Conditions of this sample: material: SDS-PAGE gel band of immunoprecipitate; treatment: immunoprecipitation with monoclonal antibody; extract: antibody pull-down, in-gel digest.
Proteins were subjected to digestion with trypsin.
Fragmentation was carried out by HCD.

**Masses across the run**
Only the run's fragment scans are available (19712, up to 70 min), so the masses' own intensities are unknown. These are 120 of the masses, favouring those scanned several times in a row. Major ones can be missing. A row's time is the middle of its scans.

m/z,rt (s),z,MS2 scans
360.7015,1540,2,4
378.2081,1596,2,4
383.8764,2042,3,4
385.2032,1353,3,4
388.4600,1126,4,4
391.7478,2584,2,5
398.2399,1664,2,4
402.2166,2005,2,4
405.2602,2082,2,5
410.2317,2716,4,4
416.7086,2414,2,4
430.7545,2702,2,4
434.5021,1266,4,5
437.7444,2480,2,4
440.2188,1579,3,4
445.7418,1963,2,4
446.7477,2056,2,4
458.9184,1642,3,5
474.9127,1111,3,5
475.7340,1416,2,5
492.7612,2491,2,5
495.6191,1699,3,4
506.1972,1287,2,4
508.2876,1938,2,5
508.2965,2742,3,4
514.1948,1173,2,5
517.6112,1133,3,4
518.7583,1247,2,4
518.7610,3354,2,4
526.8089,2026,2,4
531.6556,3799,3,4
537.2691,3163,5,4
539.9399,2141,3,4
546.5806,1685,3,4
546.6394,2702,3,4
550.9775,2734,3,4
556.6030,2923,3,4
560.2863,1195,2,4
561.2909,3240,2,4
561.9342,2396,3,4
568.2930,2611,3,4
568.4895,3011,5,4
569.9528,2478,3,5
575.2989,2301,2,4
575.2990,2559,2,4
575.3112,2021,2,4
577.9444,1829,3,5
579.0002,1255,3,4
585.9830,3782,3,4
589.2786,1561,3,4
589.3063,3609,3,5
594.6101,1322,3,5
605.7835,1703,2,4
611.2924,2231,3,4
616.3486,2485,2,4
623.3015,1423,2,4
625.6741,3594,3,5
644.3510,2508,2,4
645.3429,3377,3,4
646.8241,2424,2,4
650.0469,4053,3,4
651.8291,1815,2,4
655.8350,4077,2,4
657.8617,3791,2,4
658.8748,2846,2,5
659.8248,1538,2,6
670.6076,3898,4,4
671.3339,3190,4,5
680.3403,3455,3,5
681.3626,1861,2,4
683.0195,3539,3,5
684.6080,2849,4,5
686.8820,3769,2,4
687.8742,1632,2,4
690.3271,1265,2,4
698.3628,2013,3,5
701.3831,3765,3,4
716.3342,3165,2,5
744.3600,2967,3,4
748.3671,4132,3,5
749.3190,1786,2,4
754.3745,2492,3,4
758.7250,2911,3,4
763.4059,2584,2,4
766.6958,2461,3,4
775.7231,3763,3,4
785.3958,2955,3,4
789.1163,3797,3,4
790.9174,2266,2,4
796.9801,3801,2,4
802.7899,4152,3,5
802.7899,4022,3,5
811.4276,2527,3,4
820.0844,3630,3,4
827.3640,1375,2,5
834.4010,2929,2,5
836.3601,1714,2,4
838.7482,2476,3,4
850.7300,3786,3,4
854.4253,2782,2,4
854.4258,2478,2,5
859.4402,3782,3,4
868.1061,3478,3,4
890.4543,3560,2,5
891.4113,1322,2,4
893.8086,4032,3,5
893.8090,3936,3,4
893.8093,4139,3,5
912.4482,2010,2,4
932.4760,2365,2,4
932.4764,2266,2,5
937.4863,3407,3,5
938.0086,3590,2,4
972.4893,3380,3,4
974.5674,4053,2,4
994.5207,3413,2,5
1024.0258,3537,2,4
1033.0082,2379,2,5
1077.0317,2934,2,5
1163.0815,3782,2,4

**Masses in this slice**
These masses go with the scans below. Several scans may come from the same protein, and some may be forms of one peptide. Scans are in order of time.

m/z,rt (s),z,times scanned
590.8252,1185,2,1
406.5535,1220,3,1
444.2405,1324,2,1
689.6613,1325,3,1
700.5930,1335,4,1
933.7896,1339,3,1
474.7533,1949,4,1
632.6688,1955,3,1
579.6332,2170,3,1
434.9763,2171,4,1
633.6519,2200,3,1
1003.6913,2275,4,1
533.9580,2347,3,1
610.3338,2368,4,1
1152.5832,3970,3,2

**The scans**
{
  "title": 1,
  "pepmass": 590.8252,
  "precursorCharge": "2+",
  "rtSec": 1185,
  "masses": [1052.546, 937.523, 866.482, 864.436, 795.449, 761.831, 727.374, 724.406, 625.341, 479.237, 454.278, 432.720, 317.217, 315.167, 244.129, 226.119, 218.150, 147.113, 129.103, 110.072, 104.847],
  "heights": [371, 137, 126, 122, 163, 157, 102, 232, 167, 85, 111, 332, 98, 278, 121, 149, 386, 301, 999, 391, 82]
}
Proposed peptides:
#1 KDAAAVGNHVAK (0.99)
Fragment assignments: {"110.07": "imm H", "129.10": "y1-H2O", "147.11": "y1", "218.15": "y2", "226.12": "b2-H2O", "244.13": "b2", "315.17": "b3", "317.22": "y3", "432.72": "b9^2+", "454.28": "y4", "625.34": "y6", "724.41": "y7", "727.37": "b8", "795.45": "y8", "864.44": "b9", "866.48": "y9", "937.52": "y10", "1052.55": "y11"}

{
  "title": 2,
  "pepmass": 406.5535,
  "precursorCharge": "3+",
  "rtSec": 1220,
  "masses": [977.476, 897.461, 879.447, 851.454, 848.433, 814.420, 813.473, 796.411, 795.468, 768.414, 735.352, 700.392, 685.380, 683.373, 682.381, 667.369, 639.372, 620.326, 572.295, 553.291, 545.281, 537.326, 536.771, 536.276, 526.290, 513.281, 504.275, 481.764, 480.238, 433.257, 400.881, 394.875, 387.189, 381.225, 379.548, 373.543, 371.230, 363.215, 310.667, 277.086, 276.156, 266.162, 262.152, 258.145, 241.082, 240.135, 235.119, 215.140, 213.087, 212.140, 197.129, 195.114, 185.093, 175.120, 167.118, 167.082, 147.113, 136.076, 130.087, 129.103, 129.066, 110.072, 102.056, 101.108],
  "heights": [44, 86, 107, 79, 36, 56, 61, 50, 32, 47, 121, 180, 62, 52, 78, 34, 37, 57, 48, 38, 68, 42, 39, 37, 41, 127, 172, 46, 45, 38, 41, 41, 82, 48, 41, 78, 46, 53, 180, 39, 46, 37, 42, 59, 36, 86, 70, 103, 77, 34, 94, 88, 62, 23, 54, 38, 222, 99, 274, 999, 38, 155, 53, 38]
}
Proposed peptides:
#1 KM(ox)EIYRPHK (0.95)
Fragment assignments: {"101.11": "a1", "102.06": "imm E", "110.07": "imm H", "129.10": "y1-H2O", "130.09": "y1-NH3", "136.08": "imm Y", "147.11": "y1", "212.14": "b2-CH4SO", "266.16": "y2-H2O", "363.22": "y3-H2O", "381.23": "y3", "400.88": "parent-NH3^3+", "433.26": "int(IYR)", "513.28": "y8-CH4SO^2+", "536.28": "b8^2+", "536.77": "y8-NH3^2+", "537.33": "y4", "545.28": "y8^2+", "700.39": "y5", "813.47": "y6"}

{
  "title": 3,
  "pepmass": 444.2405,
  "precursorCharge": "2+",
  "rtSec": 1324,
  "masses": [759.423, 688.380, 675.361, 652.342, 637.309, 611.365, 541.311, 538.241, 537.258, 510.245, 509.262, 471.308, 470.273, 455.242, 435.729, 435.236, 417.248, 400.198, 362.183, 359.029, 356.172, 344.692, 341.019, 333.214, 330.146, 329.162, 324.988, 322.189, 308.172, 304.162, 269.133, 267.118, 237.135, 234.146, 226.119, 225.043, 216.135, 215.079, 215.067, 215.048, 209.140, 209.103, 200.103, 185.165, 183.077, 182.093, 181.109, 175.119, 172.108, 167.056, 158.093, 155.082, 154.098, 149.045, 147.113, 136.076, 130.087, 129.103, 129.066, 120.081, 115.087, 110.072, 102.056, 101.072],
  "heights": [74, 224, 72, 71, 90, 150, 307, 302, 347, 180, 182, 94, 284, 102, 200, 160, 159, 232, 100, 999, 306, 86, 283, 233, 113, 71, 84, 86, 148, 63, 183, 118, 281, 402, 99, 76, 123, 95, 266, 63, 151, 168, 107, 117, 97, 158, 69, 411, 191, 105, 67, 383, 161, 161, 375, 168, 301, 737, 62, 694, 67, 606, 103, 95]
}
Proposed peptides:
#1 QAFAHVSK (0.99)
Fragment assignments: {"101.07": "a1", "110.07": "imm H", "120.08": "imm F", "129.10": "y1-H2O", "130.09": "y1-NH3", "147.11": "y1", "172.11": "a2", "181.11": "int(AH-CO)", "182.09": "b2-H2O", "183.08": "b2-NH3", "200.10": "b2", "209.10": "int(AH)", "209.14": "int(HV-CO)", "216.14": "y2-H2O", "234.15": "y2", "237.14": "int(HV)", "269.13": "b5-H2O^2+", "308.17": "int(AHV)", "329.16": "b3-H2O", "330.15": "b3-NH3", "333.21": "y3", "344.69": "y6^2+", "356.17": "int(FAH)", "362.18": "b7-H2O^2+", "400.20": "b4-H2O", "435.24": "parent-H2O^2+", "435.73": "parent-NH3^2+", "455.24": "int(FAHV)", "470.27": "y4", "537.26": "b5-H2O", "538.24": "b5-NH3", "541.31": "y5", "637.31": "b6-NH3", "688.38": "y6", "759.42": "y7"}

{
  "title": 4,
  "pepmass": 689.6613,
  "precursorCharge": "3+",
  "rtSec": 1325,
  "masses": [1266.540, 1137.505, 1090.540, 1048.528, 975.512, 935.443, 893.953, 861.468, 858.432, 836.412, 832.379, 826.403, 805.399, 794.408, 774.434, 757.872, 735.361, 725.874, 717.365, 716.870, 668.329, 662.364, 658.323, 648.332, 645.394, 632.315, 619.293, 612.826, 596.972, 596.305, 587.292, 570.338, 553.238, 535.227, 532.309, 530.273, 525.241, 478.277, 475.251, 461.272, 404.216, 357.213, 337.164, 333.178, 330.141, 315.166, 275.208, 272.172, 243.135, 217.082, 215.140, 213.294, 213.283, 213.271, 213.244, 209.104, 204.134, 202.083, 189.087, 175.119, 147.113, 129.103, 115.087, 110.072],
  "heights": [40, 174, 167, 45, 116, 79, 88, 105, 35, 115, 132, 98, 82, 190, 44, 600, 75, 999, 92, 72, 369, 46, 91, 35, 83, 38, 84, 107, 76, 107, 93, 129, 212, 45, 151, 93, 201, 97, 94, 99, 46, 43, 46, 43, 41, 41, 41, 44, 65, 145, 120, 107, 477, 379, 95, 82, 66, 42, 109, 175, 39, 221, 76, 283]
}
Proposed peptides:
#1 SEAGAHPEGM(ox)EGATRPGLQR (0.90)
Fragment assignments: {"110.07": "imm H", "175.12": "y1", "189.09": "a2", "217.08": "b2", "337.16": "int(AGAH)", "478.28": "y9^2+", "525.24": "a6", "535.23": "b6-H2O", "553.24": "b6", "570.34": "y5", "668.33": "parent-CH4SO^3+", "725.87": "y14-CH4SO^2+", "757.87": "y14^2+", "794.41": "y15-CH4SO^2+", "826.40": "y15^2+"}
Likely also present: AAM(ox)DNSEIAGEKK/2 at m/z 690.33, with y1 147.11, y2 275.21, y4 461.27, y5 532.31, y6 645.39, y7 774.43, y8 861.47, y9 975.51, y10 1090.54

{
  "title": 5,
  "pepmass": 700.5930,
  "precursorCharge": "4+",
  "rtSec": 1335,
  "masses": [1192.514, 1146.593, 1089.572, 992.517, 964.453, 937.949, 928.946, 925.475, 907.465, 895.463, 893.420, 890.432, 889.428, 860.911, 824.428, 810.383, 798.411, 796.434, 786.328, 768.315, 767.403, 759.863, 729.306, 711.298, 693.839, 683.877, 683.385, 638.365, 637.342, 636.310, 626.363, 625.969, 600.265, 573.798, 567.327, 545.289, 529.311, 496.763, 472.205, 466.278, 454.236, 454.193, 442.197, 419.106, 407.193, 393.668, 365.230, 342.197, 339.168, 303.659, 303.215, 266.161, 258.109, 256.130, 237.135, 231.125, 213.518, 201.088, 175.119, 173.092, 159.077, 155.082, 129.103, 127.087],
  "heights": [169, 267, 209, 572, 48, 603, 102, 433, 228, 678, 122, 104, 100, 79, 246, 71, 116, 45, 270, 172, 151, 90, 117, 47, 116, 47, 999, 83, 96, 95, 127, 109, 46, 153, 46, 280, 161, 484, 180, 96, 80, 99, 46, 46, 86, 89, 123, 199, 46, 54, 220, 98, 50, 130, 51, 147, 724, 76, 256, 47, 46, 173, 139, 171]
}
Proposed peptides:
#1 KHVTTAEGTPGTTDQEGPPPDGPPEKR (0.99)
Fragment assignments: {"127.09": "int(PG-CO)", "155.08": "int(PG)", "159.08": "int(GT)", "173.09": "int(TA)", "175.12": "y1", "201.09": "int(AE)", "237.14": "int(HV)", "256.13": "int(GTP)", "258.11": "int(QE)", "266.16": "b2", "303.22": "y2", "342.20": "y6^2+", "365.23": "b3", "407.19": "int(PPPD)", "454.24": "b9-H2O^2+", "466.28": "b4", "472.21": "int(PGTTD)", "496.76": "y9^2+", "529.31": "y4", "545.29": "y10^2+", "567.33": "b5", "573.80": "y11^2+", "600.27": "int(PGTTDQ)", "626.36": "y5", "638.37": "b6", "683.39": "y6", "693.84": "y13-NH3^2+", "759.86": "y14^2+", "767.40": "b7", "796.43": "a8", "798.41": "y7", "810.38": "y15^2+", "824.43": "b8", "860.91": "y16^2+", "889.43": "y17^2+", "895.46": "y8", "907.47": "b9-H2O", "925.48": "b9", "928.95": "y18-H2O^2+", "937.95": "y18^2+", "992.52": "y9", "1089.57": "y10", "1146.59": "y11"}

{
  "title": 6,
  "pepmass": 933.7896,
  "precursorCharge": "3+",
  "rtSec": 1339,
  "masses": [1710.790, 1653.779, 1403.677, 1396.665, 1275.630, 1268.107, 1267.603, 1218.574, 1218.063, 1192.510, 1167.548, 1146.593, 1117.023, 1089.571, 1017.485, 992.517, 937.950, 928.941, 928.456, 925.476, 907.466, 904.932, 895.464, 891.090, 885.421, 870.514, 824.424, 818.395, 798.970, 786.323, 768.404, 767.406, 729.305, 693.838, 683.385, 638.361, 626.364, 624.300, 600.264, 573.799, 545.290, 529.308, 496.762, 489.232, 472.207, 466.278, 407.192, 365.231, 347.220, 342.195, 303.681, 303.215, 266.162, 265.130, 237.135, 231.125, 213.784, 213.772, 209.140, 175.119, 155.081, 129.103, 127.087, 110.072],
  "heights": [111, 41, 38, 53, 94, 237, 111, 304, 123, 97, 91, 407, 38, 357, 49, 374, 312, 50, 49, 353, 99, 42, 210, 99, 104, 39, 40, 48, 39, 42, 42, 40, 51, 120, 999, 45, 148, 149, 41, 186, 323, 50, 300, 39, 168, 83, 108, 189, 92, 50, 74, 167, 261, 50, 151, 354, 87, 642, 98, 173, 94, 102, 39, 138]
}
Same neutral mass as scan 5, in a different charge state and at about the same time. Recurring here: scan 5's y8, y9, y9^2+, y10, y10^2+, y11, y11^2+ and y18^2+.
Proposed peptides:
#1 KHVTTAEGTPGTTDQEGPPPDGPPEKR (0.99)
Fragment assignments: {"110.07": "imm H", "127.09": "int(PG-CO)", "155.08": "int(PG)", "175.12": "y1", "209.14": "int(HV-CO)", "237.14": "int(HV)", "266.16": "b2", "303.22": "y2", "342.20": "y6^2+", "347.22": "b3-H2O", "365.23": "b3", "407.19": "int(PPPD)", "466.28": "b4", "472.21": "int(PGTTD)", "496.76": "y9^2+", "529.31": "y4", "545.29": "y10^2+", "573.80": "y11^2+", "600.26": "int(PGTTDQ)", "626.36": "y5", "638.36": "b6", "683.39": "y6", "693.84": "y13-NH3^2+", "767.41": "b7", "824.42": "b8", "891.09": "y26^3+", "895.46": "y8", "907.47": "b9-H2O", "925.48": "b9", "928.94": "y18-H2O^2+", "937.95": "y18^2+", "992.52": "y9", "1089.57": "y10", "1117.02": "y22^2+", "1146.59": "y11", "1167.55": "y23^2+", "1218.06": "y24^2+", "1218.57": "y24^2+ M+1", "1267.60": "y25^2+", "1268.11": "y25^2+ M+1", "1275.63": "y12", "1396.67": "b14", "1653.78": "b16", "1710.79": "b17"}

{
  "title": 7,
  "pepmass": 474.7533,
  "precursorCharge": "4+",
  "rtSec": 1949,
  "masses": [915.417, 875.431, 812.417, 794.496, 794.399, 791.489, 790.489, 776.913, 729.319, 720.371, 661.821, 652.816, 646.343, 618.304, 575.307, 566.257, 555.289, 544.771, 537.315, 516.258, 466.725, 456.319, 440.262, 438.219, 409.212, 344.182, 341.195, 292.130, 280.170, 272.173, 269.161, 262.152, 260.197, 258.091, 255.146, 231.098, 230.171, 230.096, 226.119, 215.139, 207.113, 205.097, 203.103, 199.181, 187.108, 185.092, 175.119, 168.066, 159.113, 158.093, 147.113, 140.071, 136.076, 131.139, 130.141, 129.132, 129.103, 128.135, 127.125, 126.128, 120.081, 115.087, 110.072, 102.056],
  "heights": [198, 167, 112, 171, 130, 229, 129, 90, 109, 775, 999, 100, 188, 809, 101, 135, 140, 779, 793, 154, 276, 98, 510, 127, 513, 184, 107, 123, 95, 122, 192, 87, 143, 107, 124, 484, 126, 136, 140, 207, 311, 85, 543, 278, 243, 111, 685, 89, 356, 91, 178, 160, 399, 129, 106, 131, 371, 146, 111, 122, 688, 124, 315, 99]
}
Proposed peptides:
#1 TELLPSRPHAPC(cam)PPAPR (0.99)
Fragment assignments: {"102.06": "imm E", "110.07": "imm H", "158.09": "y1-NH3", "175.12": "y1", "203.10": "a2", "231.10": "b2", "255.15": "y2-NH3", "269.16": "y5^2+", "272.17": "y2", "341.20": "int(PSR)", "344.18": "b3", "440.26": "y4", "537.32": "y5", "575.31": "int(PSRPH)", "646.34": "int(PSRPHA)", "720.37": "y13^2+", "776.91": "y14^2+", "794.40": "y7"}

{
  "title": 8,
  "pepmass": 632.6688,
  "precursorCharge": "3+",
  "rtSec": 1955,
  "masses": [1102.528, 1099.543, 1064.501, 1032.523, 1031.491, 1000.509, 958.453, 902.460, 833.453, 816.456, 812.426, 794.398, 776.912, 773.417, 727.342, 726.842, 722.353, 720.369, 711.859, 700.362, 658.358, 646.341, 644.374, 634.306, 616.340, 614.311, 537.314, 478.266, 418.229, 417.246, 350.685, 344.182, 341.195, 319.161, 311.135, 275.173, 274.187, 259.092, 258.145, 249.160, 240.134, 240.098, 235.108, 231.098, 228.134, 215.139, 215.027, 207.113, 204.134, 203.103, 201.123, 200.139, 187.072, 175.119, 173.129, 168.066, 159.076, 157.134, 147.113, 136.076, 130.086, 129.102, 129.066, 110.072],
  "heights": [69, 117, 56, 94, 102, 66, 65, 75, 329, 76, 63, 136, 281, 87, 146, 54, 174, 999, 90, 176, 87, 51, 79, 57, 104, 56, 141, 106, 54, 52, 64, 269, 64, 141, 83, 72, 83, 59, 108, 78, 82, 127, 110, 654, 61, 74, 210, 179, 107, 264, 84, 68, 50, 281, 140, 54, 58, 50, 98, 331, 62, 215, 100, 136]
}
The same neutral mass as scan 7, at another charge and at about the same time. Shared peaks include that scan's b2, b3, y1, y5, y7, y13^2+ and y14^2+.
Proposed peptides:
#1 TELLPSRPHAPC(cam)PPAPR (0.90)
Fragment assignments: {"110.07": "imm H", "175.12": "y1", "203.10": "a2", "231.10": "b2", "341.20": "int(PSR)", "344.18": "b3", "537.31": "y5", "646.34": "int(PSRPHA)", "711.86": "y13-NH3^2+", "720.37": "y13^2+", "776.91": "y14^2+", "794.40": "y7", "833.45": "y15^2+", "1099.54": "y10"}

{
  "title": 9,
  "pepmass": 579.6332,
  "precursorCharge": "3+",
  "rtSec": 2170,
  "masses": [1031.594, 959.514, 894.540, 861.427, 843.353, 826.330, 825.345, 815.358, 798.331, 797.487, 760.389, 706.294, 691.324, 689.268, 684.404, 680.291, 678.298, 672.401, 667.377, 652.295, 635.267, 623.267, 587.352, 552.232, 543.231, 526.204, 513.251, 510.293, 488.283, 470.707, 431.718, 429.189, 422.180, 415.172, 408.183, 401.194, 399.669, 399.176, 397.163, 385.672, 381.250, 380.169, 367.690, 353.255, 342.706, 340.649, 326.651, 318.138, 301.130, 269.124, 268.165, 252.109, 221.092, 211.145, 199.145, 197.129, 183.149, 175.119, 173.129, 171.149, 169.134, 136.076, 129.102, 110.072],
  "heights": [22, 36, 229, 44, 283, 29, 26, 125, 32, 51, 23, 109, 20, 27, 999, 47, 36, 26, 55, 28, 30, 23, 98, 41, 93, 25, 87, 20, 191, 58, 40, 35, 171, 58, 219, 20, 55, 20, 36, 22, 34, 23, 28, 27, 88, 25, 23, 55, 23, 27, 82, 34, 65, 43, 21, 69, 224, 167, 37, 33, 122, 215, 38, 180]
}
Proposed peptides:
#1 YGAHNYHPLPVALER (0.99)
Fragment assignments: {"110.07": "imm H", "136.08": "imm Y", "169.13": "int(PV-CO)", "175.12": "y1", "183.15": "int(PL-CO)", "197.13": "int(PV)", "211.15": "int(PL)", "221.09": "b2", "252.11": "int(HN)", "268.17": "int(PVA)", "301.13": "int(YH)", "342.71": "y6^2+", "380.17": "int(GAHN)", "381.25": "int(LPVA)", "401.19": "a4", "415.17": "int(HNY)", "422.18": "b7^2+", "429.19": "b4", "470.71": "b8^2+", "488.28": "y4", "510.29": "int(PVALE)", "526.20": "b5-NH3", "543.23": "b5", "552.23": "int(HNYH)", "587.35": "y5", "667.38": "y6-NH3", "678.30": "a6", "684.40": "y6", "689.27": "b6-NH3", "706.29": "b6", "797.49": "y7", "815.36": "a7", "825.35": "b7-H2O", "826.33": "b7-NH3", "843.35": "b7", "894.54": "y8", "1031.59": "y9"}

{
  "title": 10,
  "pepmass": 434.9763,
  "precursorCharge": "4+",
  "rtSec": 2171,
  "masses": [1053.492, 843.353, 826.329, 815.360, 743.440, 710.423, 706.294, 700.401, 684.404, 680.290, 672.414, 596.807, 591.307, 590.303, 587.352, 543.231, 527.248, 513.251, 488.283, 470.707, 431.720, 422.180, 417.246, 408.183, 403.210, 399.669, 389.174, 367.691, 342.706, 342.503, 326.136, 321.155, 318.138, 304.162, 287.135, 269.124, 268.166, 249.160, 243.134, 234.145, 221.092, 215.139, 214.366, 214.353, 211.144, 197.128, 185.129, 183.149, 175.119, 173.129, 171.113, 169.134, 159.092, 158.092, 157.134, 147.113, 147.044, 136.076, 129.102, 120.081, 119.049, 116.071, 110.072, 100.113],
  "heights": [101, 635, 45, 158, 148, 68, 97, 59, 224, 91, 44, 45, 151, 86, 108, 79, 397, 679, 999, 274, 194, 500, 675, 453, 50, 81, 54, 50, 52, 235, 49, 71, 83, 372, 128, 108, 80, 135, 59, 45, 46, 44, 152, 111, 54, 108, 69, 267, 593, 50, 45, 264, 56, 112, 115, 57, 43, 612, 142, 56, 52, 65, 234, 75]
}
The same neutral mass as scan 9, at another charge and at about the same time. Recurring here: scan 9's b7, b7^2+, b8^2+, y1, y4, y5, y6 and y6^2+.
Proposed peptides:
#1 YGAHNYHPLPVALER (0.99)
Fragment assignments: {"110.07": "imm H", "136.08": "imm Y", "157.13": "int(AL-CO)", "158.09": "y1-NH3", "169.13": "int(PV-CO)", "171.11": "int(VA)", "175.12": "y1", "183.15": "int(PL-CO)", "185.13": "int(AL)", "197.13": "int(PV)", "211.14": "int(PL)", "215.14": "int(LE-CO)", "221.09": "b2", "243.13": "int(LE)", "268.17": "int(PVA)", "287.14": "y2-NH3", "304.16": "y2", "342.71": "y6^2+", "417.25": "y3", "422.18": "b7^2+", "470.71": "b8^2+", "488.28": "y4", "527.25": "b9^2+", "543.23": "b5", "587.35": "y5", "684.40": "y6", "706.29": "b6", "815.36": "a7", "826.33": "b7-NH3", "843.35": "b7", "1053.49": "b9"}

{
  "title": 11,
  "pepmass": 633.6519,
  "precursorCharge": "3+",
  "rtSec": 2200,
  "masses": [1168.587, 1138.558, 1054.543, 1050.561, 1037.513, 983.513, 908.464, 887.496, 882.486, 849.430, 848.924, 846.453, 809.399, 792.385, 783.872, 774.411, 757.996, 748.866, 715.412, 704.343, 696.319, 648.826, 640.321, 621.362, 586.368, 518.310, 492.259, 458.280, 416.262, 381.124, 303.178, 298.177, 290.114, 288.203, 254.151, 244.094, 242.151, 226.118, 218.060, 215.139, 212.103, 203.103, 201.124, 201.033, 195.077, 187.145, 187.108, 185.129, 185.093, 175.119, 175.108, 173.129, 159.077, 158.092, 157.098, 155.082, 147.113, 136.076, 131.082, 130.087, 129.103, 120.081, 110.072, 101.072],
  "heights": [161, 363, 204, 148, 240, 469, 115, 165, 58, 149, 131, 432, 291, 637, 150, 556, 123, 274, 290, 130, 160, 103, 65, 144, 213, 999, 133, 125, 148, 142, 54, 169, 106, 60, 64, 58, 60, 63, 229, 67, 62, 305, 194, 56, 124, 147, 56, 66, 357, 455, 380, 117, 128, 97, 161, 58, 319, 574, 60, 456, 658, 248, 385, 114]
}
Proposed peptides:
#1 TTLSAEQNAHMEAVLQR (0.99)
Fragment assignments: {"101.07": "imm Q", "110.07": "imm H", "131.08": "int(SA-CO)", "158.09": "y1-NH3", "159.08": "int(SA)", "173.13": "int(LS-CO)", "175.11": "a2", "175.12": "y1", "185.09": "b2-H2O", "187.15": "int(TL-CO)", "201.12": "int(LS)", "203.10": "b2", "215.14": "int(TL)", "242.15": "int(LQ)", "298.18": "b3-H2O", "303.18": "y2", "416.26": "y3", "492.26": "y8^2+", "586.37": "y5", "640.32": "y11-NH3^2+", "648.83": "y11^2+", "704.34": "y12-H2O^2+", "715.41": "y6", "748.87": "y13^2+", "783.87": "y14-NH3^2+", "792.39": "y14^2+", "846.45": "y7", "848.92": "y15^2+", "849.43": "y15^2+ M+1", "983.51": "y8", "1037.51": "y9-NH3", "1054.54": "y9", "1168.59": "y10"}

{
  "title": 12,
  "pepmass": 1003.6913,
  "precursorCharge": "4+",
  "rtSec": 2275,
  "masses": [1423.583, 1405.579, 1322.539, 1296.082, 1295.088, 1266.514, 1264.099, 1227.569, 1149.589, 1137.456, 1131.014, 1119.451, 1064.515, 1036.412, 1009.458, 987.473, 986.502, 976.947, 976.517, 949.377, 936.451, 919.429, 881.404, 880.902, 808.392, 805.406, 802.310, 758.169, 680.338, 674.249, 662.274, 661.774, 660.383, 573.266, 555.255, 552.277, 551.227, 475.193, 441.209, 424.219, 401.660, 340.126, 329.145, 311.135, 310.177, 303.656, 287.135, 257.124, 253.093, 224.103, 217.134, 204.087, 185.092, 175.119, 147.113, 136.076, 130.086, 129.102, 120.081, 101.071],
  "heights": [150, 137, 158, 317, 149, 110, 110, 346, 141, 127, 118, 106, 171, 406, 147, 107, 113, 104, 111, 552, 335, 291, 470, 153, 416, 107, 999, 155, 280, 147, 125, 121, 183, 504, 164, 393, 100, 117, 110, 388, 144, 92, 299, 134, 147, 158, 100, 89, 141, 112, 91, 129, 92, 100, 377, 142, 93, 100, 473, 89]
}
Proposed peptides:
#1 HDSYGNQFSTQGTPSGSPFPSQQTTM(ox)YQQQQQNYK (0.99)
Fragment assignments: {"101.07": "imm Q", "120.08": "imm F", "129.10": "y1-H2O", "130.09": "y1-NH3", "136.08": "imm Y", "147.11": "y1", "185.09": "int(PS)", "253.09": "b2", "257.12": "int(QQ)", "287.14": "int(TQG)", "310.18": "y2", "329.15": "int(PSGS)", "340.13": "b3", "401.66": "b7^2+", "424.22": "y3", "441.21": "int(PSQQ)", "475.19": "b8^2+", "552.28": "y4", "573.27": "int(PSGSPF)", "661.77": "b12^2+", "662.27": "b12^2+ M+1", "674.25": "b6", "680.34": "y5", "802.31": "b7", "808.39": "y6", "919.43": "y7-NH3", "936.45": "y7", "949.38": "b8", "1036.41": "b9", "1064.52": "y8", "1119.45": "b10-H2O", "1131.01": "y18^2+", "1137.46": "b10", "1227.57": "y9", "1295.09": "y22^2+", "1322.54": "b12", "1405.58": "b13-H2O", "1423.58": "b13"}

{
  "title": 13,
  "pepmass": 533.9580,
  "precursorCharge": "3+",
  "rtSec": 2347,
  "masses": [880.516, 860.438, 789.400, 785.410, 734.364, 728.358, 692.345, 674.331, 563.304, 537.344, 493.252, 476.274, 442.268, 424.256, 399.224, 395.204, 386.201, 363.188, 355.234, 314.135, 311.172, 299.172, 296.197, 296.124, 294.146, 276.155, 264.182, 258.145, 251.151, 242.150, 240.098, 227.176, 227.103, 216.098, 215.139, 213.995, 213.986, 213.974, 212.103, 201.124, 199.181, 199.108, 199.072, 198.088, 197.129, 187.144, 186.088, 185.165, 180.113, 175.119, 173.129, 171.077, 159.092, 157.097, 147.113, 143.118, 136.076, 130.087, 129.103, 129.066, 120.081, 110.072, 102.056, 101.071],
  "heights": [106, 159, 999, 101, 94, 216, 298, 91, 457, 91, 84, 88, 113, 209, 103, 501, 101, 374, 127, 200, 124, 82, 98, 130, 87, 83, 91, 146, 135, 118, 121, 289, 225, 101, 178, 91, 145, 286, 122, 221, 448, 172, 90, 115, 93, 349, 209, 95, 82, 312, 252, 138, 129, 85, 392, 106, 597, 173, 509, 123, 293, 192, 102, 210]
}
Proposed peptides:
#1 LLQSIGQAPESISEK (0.99)
Fragment assignments: {"101.07": "imm Q", "102.06": "imm E", "129.10": "y1-H2O", "130.09": "y1-NH3", "147.11": "y1", "173.13": "int(SI-CO)", "186.09": "int(GQ)", "198.09": "int(QS-H2O)", "199.11": "int(PE-CO)", "199.18": "a2", "201.12": "int(SI)", "216.10": "int(QS)", "227.10": "int(PE)", "227.18": "b2", "242.15": "int(LQ)", "258.15": "y2-H2O", "276.16": "y2", "296.12": "int(PES-H2O)", "299.17": "int(IGQ)", "314.14": "int(PES)", "355.23": "b3", "363.19": "y3", "386.20": "y7-H2O^2+", "395.20": "y7^2+", "424.26": "b4-H2O", "442.27": "b4", "476.27": "y4", "537.34": "b5-H2O", "563.30": "y5", "674.33": "y6-H2O", "692.35": "y6", "789.40": "y7", "860.44": "y8"}

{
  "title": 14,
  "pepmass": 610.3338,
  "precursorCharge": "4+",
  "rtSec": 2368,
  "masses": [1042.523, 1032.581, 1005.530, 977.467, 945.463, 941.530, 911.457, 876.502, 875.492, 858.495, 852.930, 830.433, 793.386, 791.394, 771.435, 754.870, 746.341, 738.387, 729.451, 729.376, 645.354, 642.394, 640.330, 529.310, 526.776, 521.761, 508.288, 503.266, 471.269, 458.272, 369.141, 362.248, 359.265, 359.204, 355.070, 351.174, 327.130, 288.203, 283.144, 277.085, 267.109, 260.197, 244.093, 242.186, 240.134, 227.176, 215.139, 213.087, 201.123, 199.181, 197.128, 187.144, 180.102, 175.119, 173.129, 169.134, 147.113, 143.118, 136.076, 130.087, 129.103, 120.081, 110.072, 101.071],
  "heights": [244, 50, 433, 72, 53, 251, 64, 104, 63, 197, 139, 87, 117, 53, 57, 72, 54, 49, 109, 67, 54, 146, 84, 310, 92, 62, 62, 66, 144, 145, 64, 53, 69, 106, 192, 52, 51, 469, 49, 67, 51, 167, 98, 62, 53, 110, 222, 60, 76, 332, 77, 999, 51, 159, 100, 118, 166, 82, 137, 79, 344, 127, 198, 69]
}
Proposed peptides:
#1 IIIKEHPVIESHPDNALEDLR (0.90)
Fragment assignments: {"110.07": "imm H", "175.12": "y1", "199.18": "a2", "227.18": "b2", "288.20": "y2", "327.13": "int(PDN)", "508.29": "int(IKEH)", "521.76": "y9^2+", "645.35": "y5", "754.87": "y13^2+", "830.43": "y7", "852.93": "y15^2+", "945.46": "y8", "977.47": "y17-NH3^2+", "1042.52": "y9"}

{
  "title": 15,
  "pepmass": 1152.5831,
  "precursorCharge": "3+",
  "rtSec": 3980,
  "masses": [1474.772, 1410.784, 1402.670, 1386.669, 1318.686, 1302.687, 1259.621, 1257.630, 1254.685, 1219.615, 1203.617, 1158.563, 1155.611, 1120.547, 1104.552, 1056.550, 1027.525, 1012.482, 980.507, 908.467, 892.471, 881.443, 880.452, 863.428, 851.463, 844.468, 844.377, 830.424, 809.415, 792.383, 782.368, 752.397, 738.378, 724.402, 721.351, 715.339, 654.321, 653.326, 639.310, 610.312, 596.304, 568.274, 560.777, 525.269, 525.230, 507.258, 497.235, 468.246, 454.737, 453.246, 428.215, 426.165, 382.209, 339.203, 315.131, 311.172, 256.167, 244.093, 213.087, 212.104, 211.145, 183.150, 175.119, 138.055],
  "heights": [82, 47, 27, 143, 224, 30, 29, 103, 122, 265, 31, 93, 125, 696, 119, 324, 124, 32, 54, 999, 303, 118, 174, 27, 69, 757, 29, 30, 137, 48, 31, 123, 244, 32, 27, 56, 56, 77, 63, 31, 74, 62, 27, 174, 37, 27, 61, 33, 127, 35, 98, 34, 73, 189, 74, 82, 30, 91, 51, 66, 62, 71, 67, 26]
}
Proposed peptides:
#1 ALQDPNVAAFMVEPIQGEAGVVVPDPGYLM(ox)GVR (0.99)
Fragment assignments: {"175.12": "y1", "183.15": "int(PI-CO)", "211.15": "int(PI)", "212.10": "int(PN)", "213.09": "int(DP)", "244.09": "int(QD)", "256.17": "int(GVV)", "311.17": "int(PNV)", "315.13": "int(QGE)", "339.20": "int(PIQ)", "382.21": "int(PNVA)", "428.22": "b4", "453.25": "int(PNVAA)", "454.74": "y8^2+", "468.25": "int(EPIQ)", "507.26": "b5-H2O", "525.27": "b5", "560.78": "y10^2+", "596.30": "int(PIQGEA)", "610.31": "y11^2+", "639.31": "b6", "721.35": "b7-NH3", "738.38": "b7", "792.38": "b8-NH3", "809.42": "b8", "844.47": "y8-CH4SO", "863.43": "b9-NH3", "880.45": "b9", "908.47": "y8", "1027.53": "b10", "1056.55": "y10-CH4SO", "1120.55": "y10", "1155.61": "y11-CH4SO", "1158.56": "b11", "1219.62": "y11", "1254.69": "y12-CH4SO", "1257.63": "b12", "1318.69": "y12", "1386.67": "b13", "1410.78": "y14-CH4SO", "1474.77": "y14"}

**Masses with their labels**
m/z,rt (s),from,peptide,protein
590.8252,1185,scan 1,KDAAAVGNHVAK,NAE1
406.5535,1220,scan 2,KM(ox)EIYRPHK,HDAC1 (or a close relative)
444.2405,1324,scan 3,QAFAHVSK,MAIP1
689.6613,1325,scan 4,SEAGAHPEGM(ox)EGATRPGLQR,P2RY8
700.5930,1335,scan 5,KHVTTAEGTPGTTDQEGPPPDGPPEKR,ARID1A
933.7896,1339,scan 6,KHVTTAEGTPGTTDQEGPPPDGPPEKR,ARID1A
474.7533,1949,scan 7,TELLPSRPHAPC(cam)PPAPR,ARID1A
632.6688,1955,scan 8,TELLPSRPHAPC(cam)PPAPR,ARID1A
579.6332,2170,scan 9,YGAHNYHPLPVALER,OAT
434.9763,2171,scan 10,YGAHNYHPLPVALER,OAT
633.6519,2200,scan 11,TTLSAEQNAHMEAVLQR,RBFA
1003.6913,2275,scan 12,HDSYGNQFSTQGTPSGSPFPSQQTTM(ox)YQQQQQNYK,ARID1A
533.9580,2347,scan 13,LLQSIGQAPESISEK,NAE1
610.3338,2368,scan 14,IIIKEHPVIESHPDNALEDLR,NAE1
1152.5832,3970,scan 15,ALQDPNVAAFMVEPIQGEAGVVVPDPGYLM(ox)GVR,OAT

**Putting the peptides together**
- Scans 1, 13 and 14: 3 peptides of NEDD8-activating enzyme E1 regulatory subunit (NAE1, Q13564, Homo sapiens). These scans cover residues 164-184 and 352-378 of its 534 residues.
- Scans 5, 6, 7, 8 and 12: 3 peptides of AT-rich interactive domain-containing protein 1A (ARID1A, O14497, Homo sapiens). These scans cover residues 1336-1370 and 1863-1906 of its 2285 residues.
- Scans 9, 10 and 15: 2 peptides of Ornithine aminotransferase, mitochondrial (OAT, P04181, Homo sapiens). These scans cover residues 50-64 and 218-250 of its 439 residues.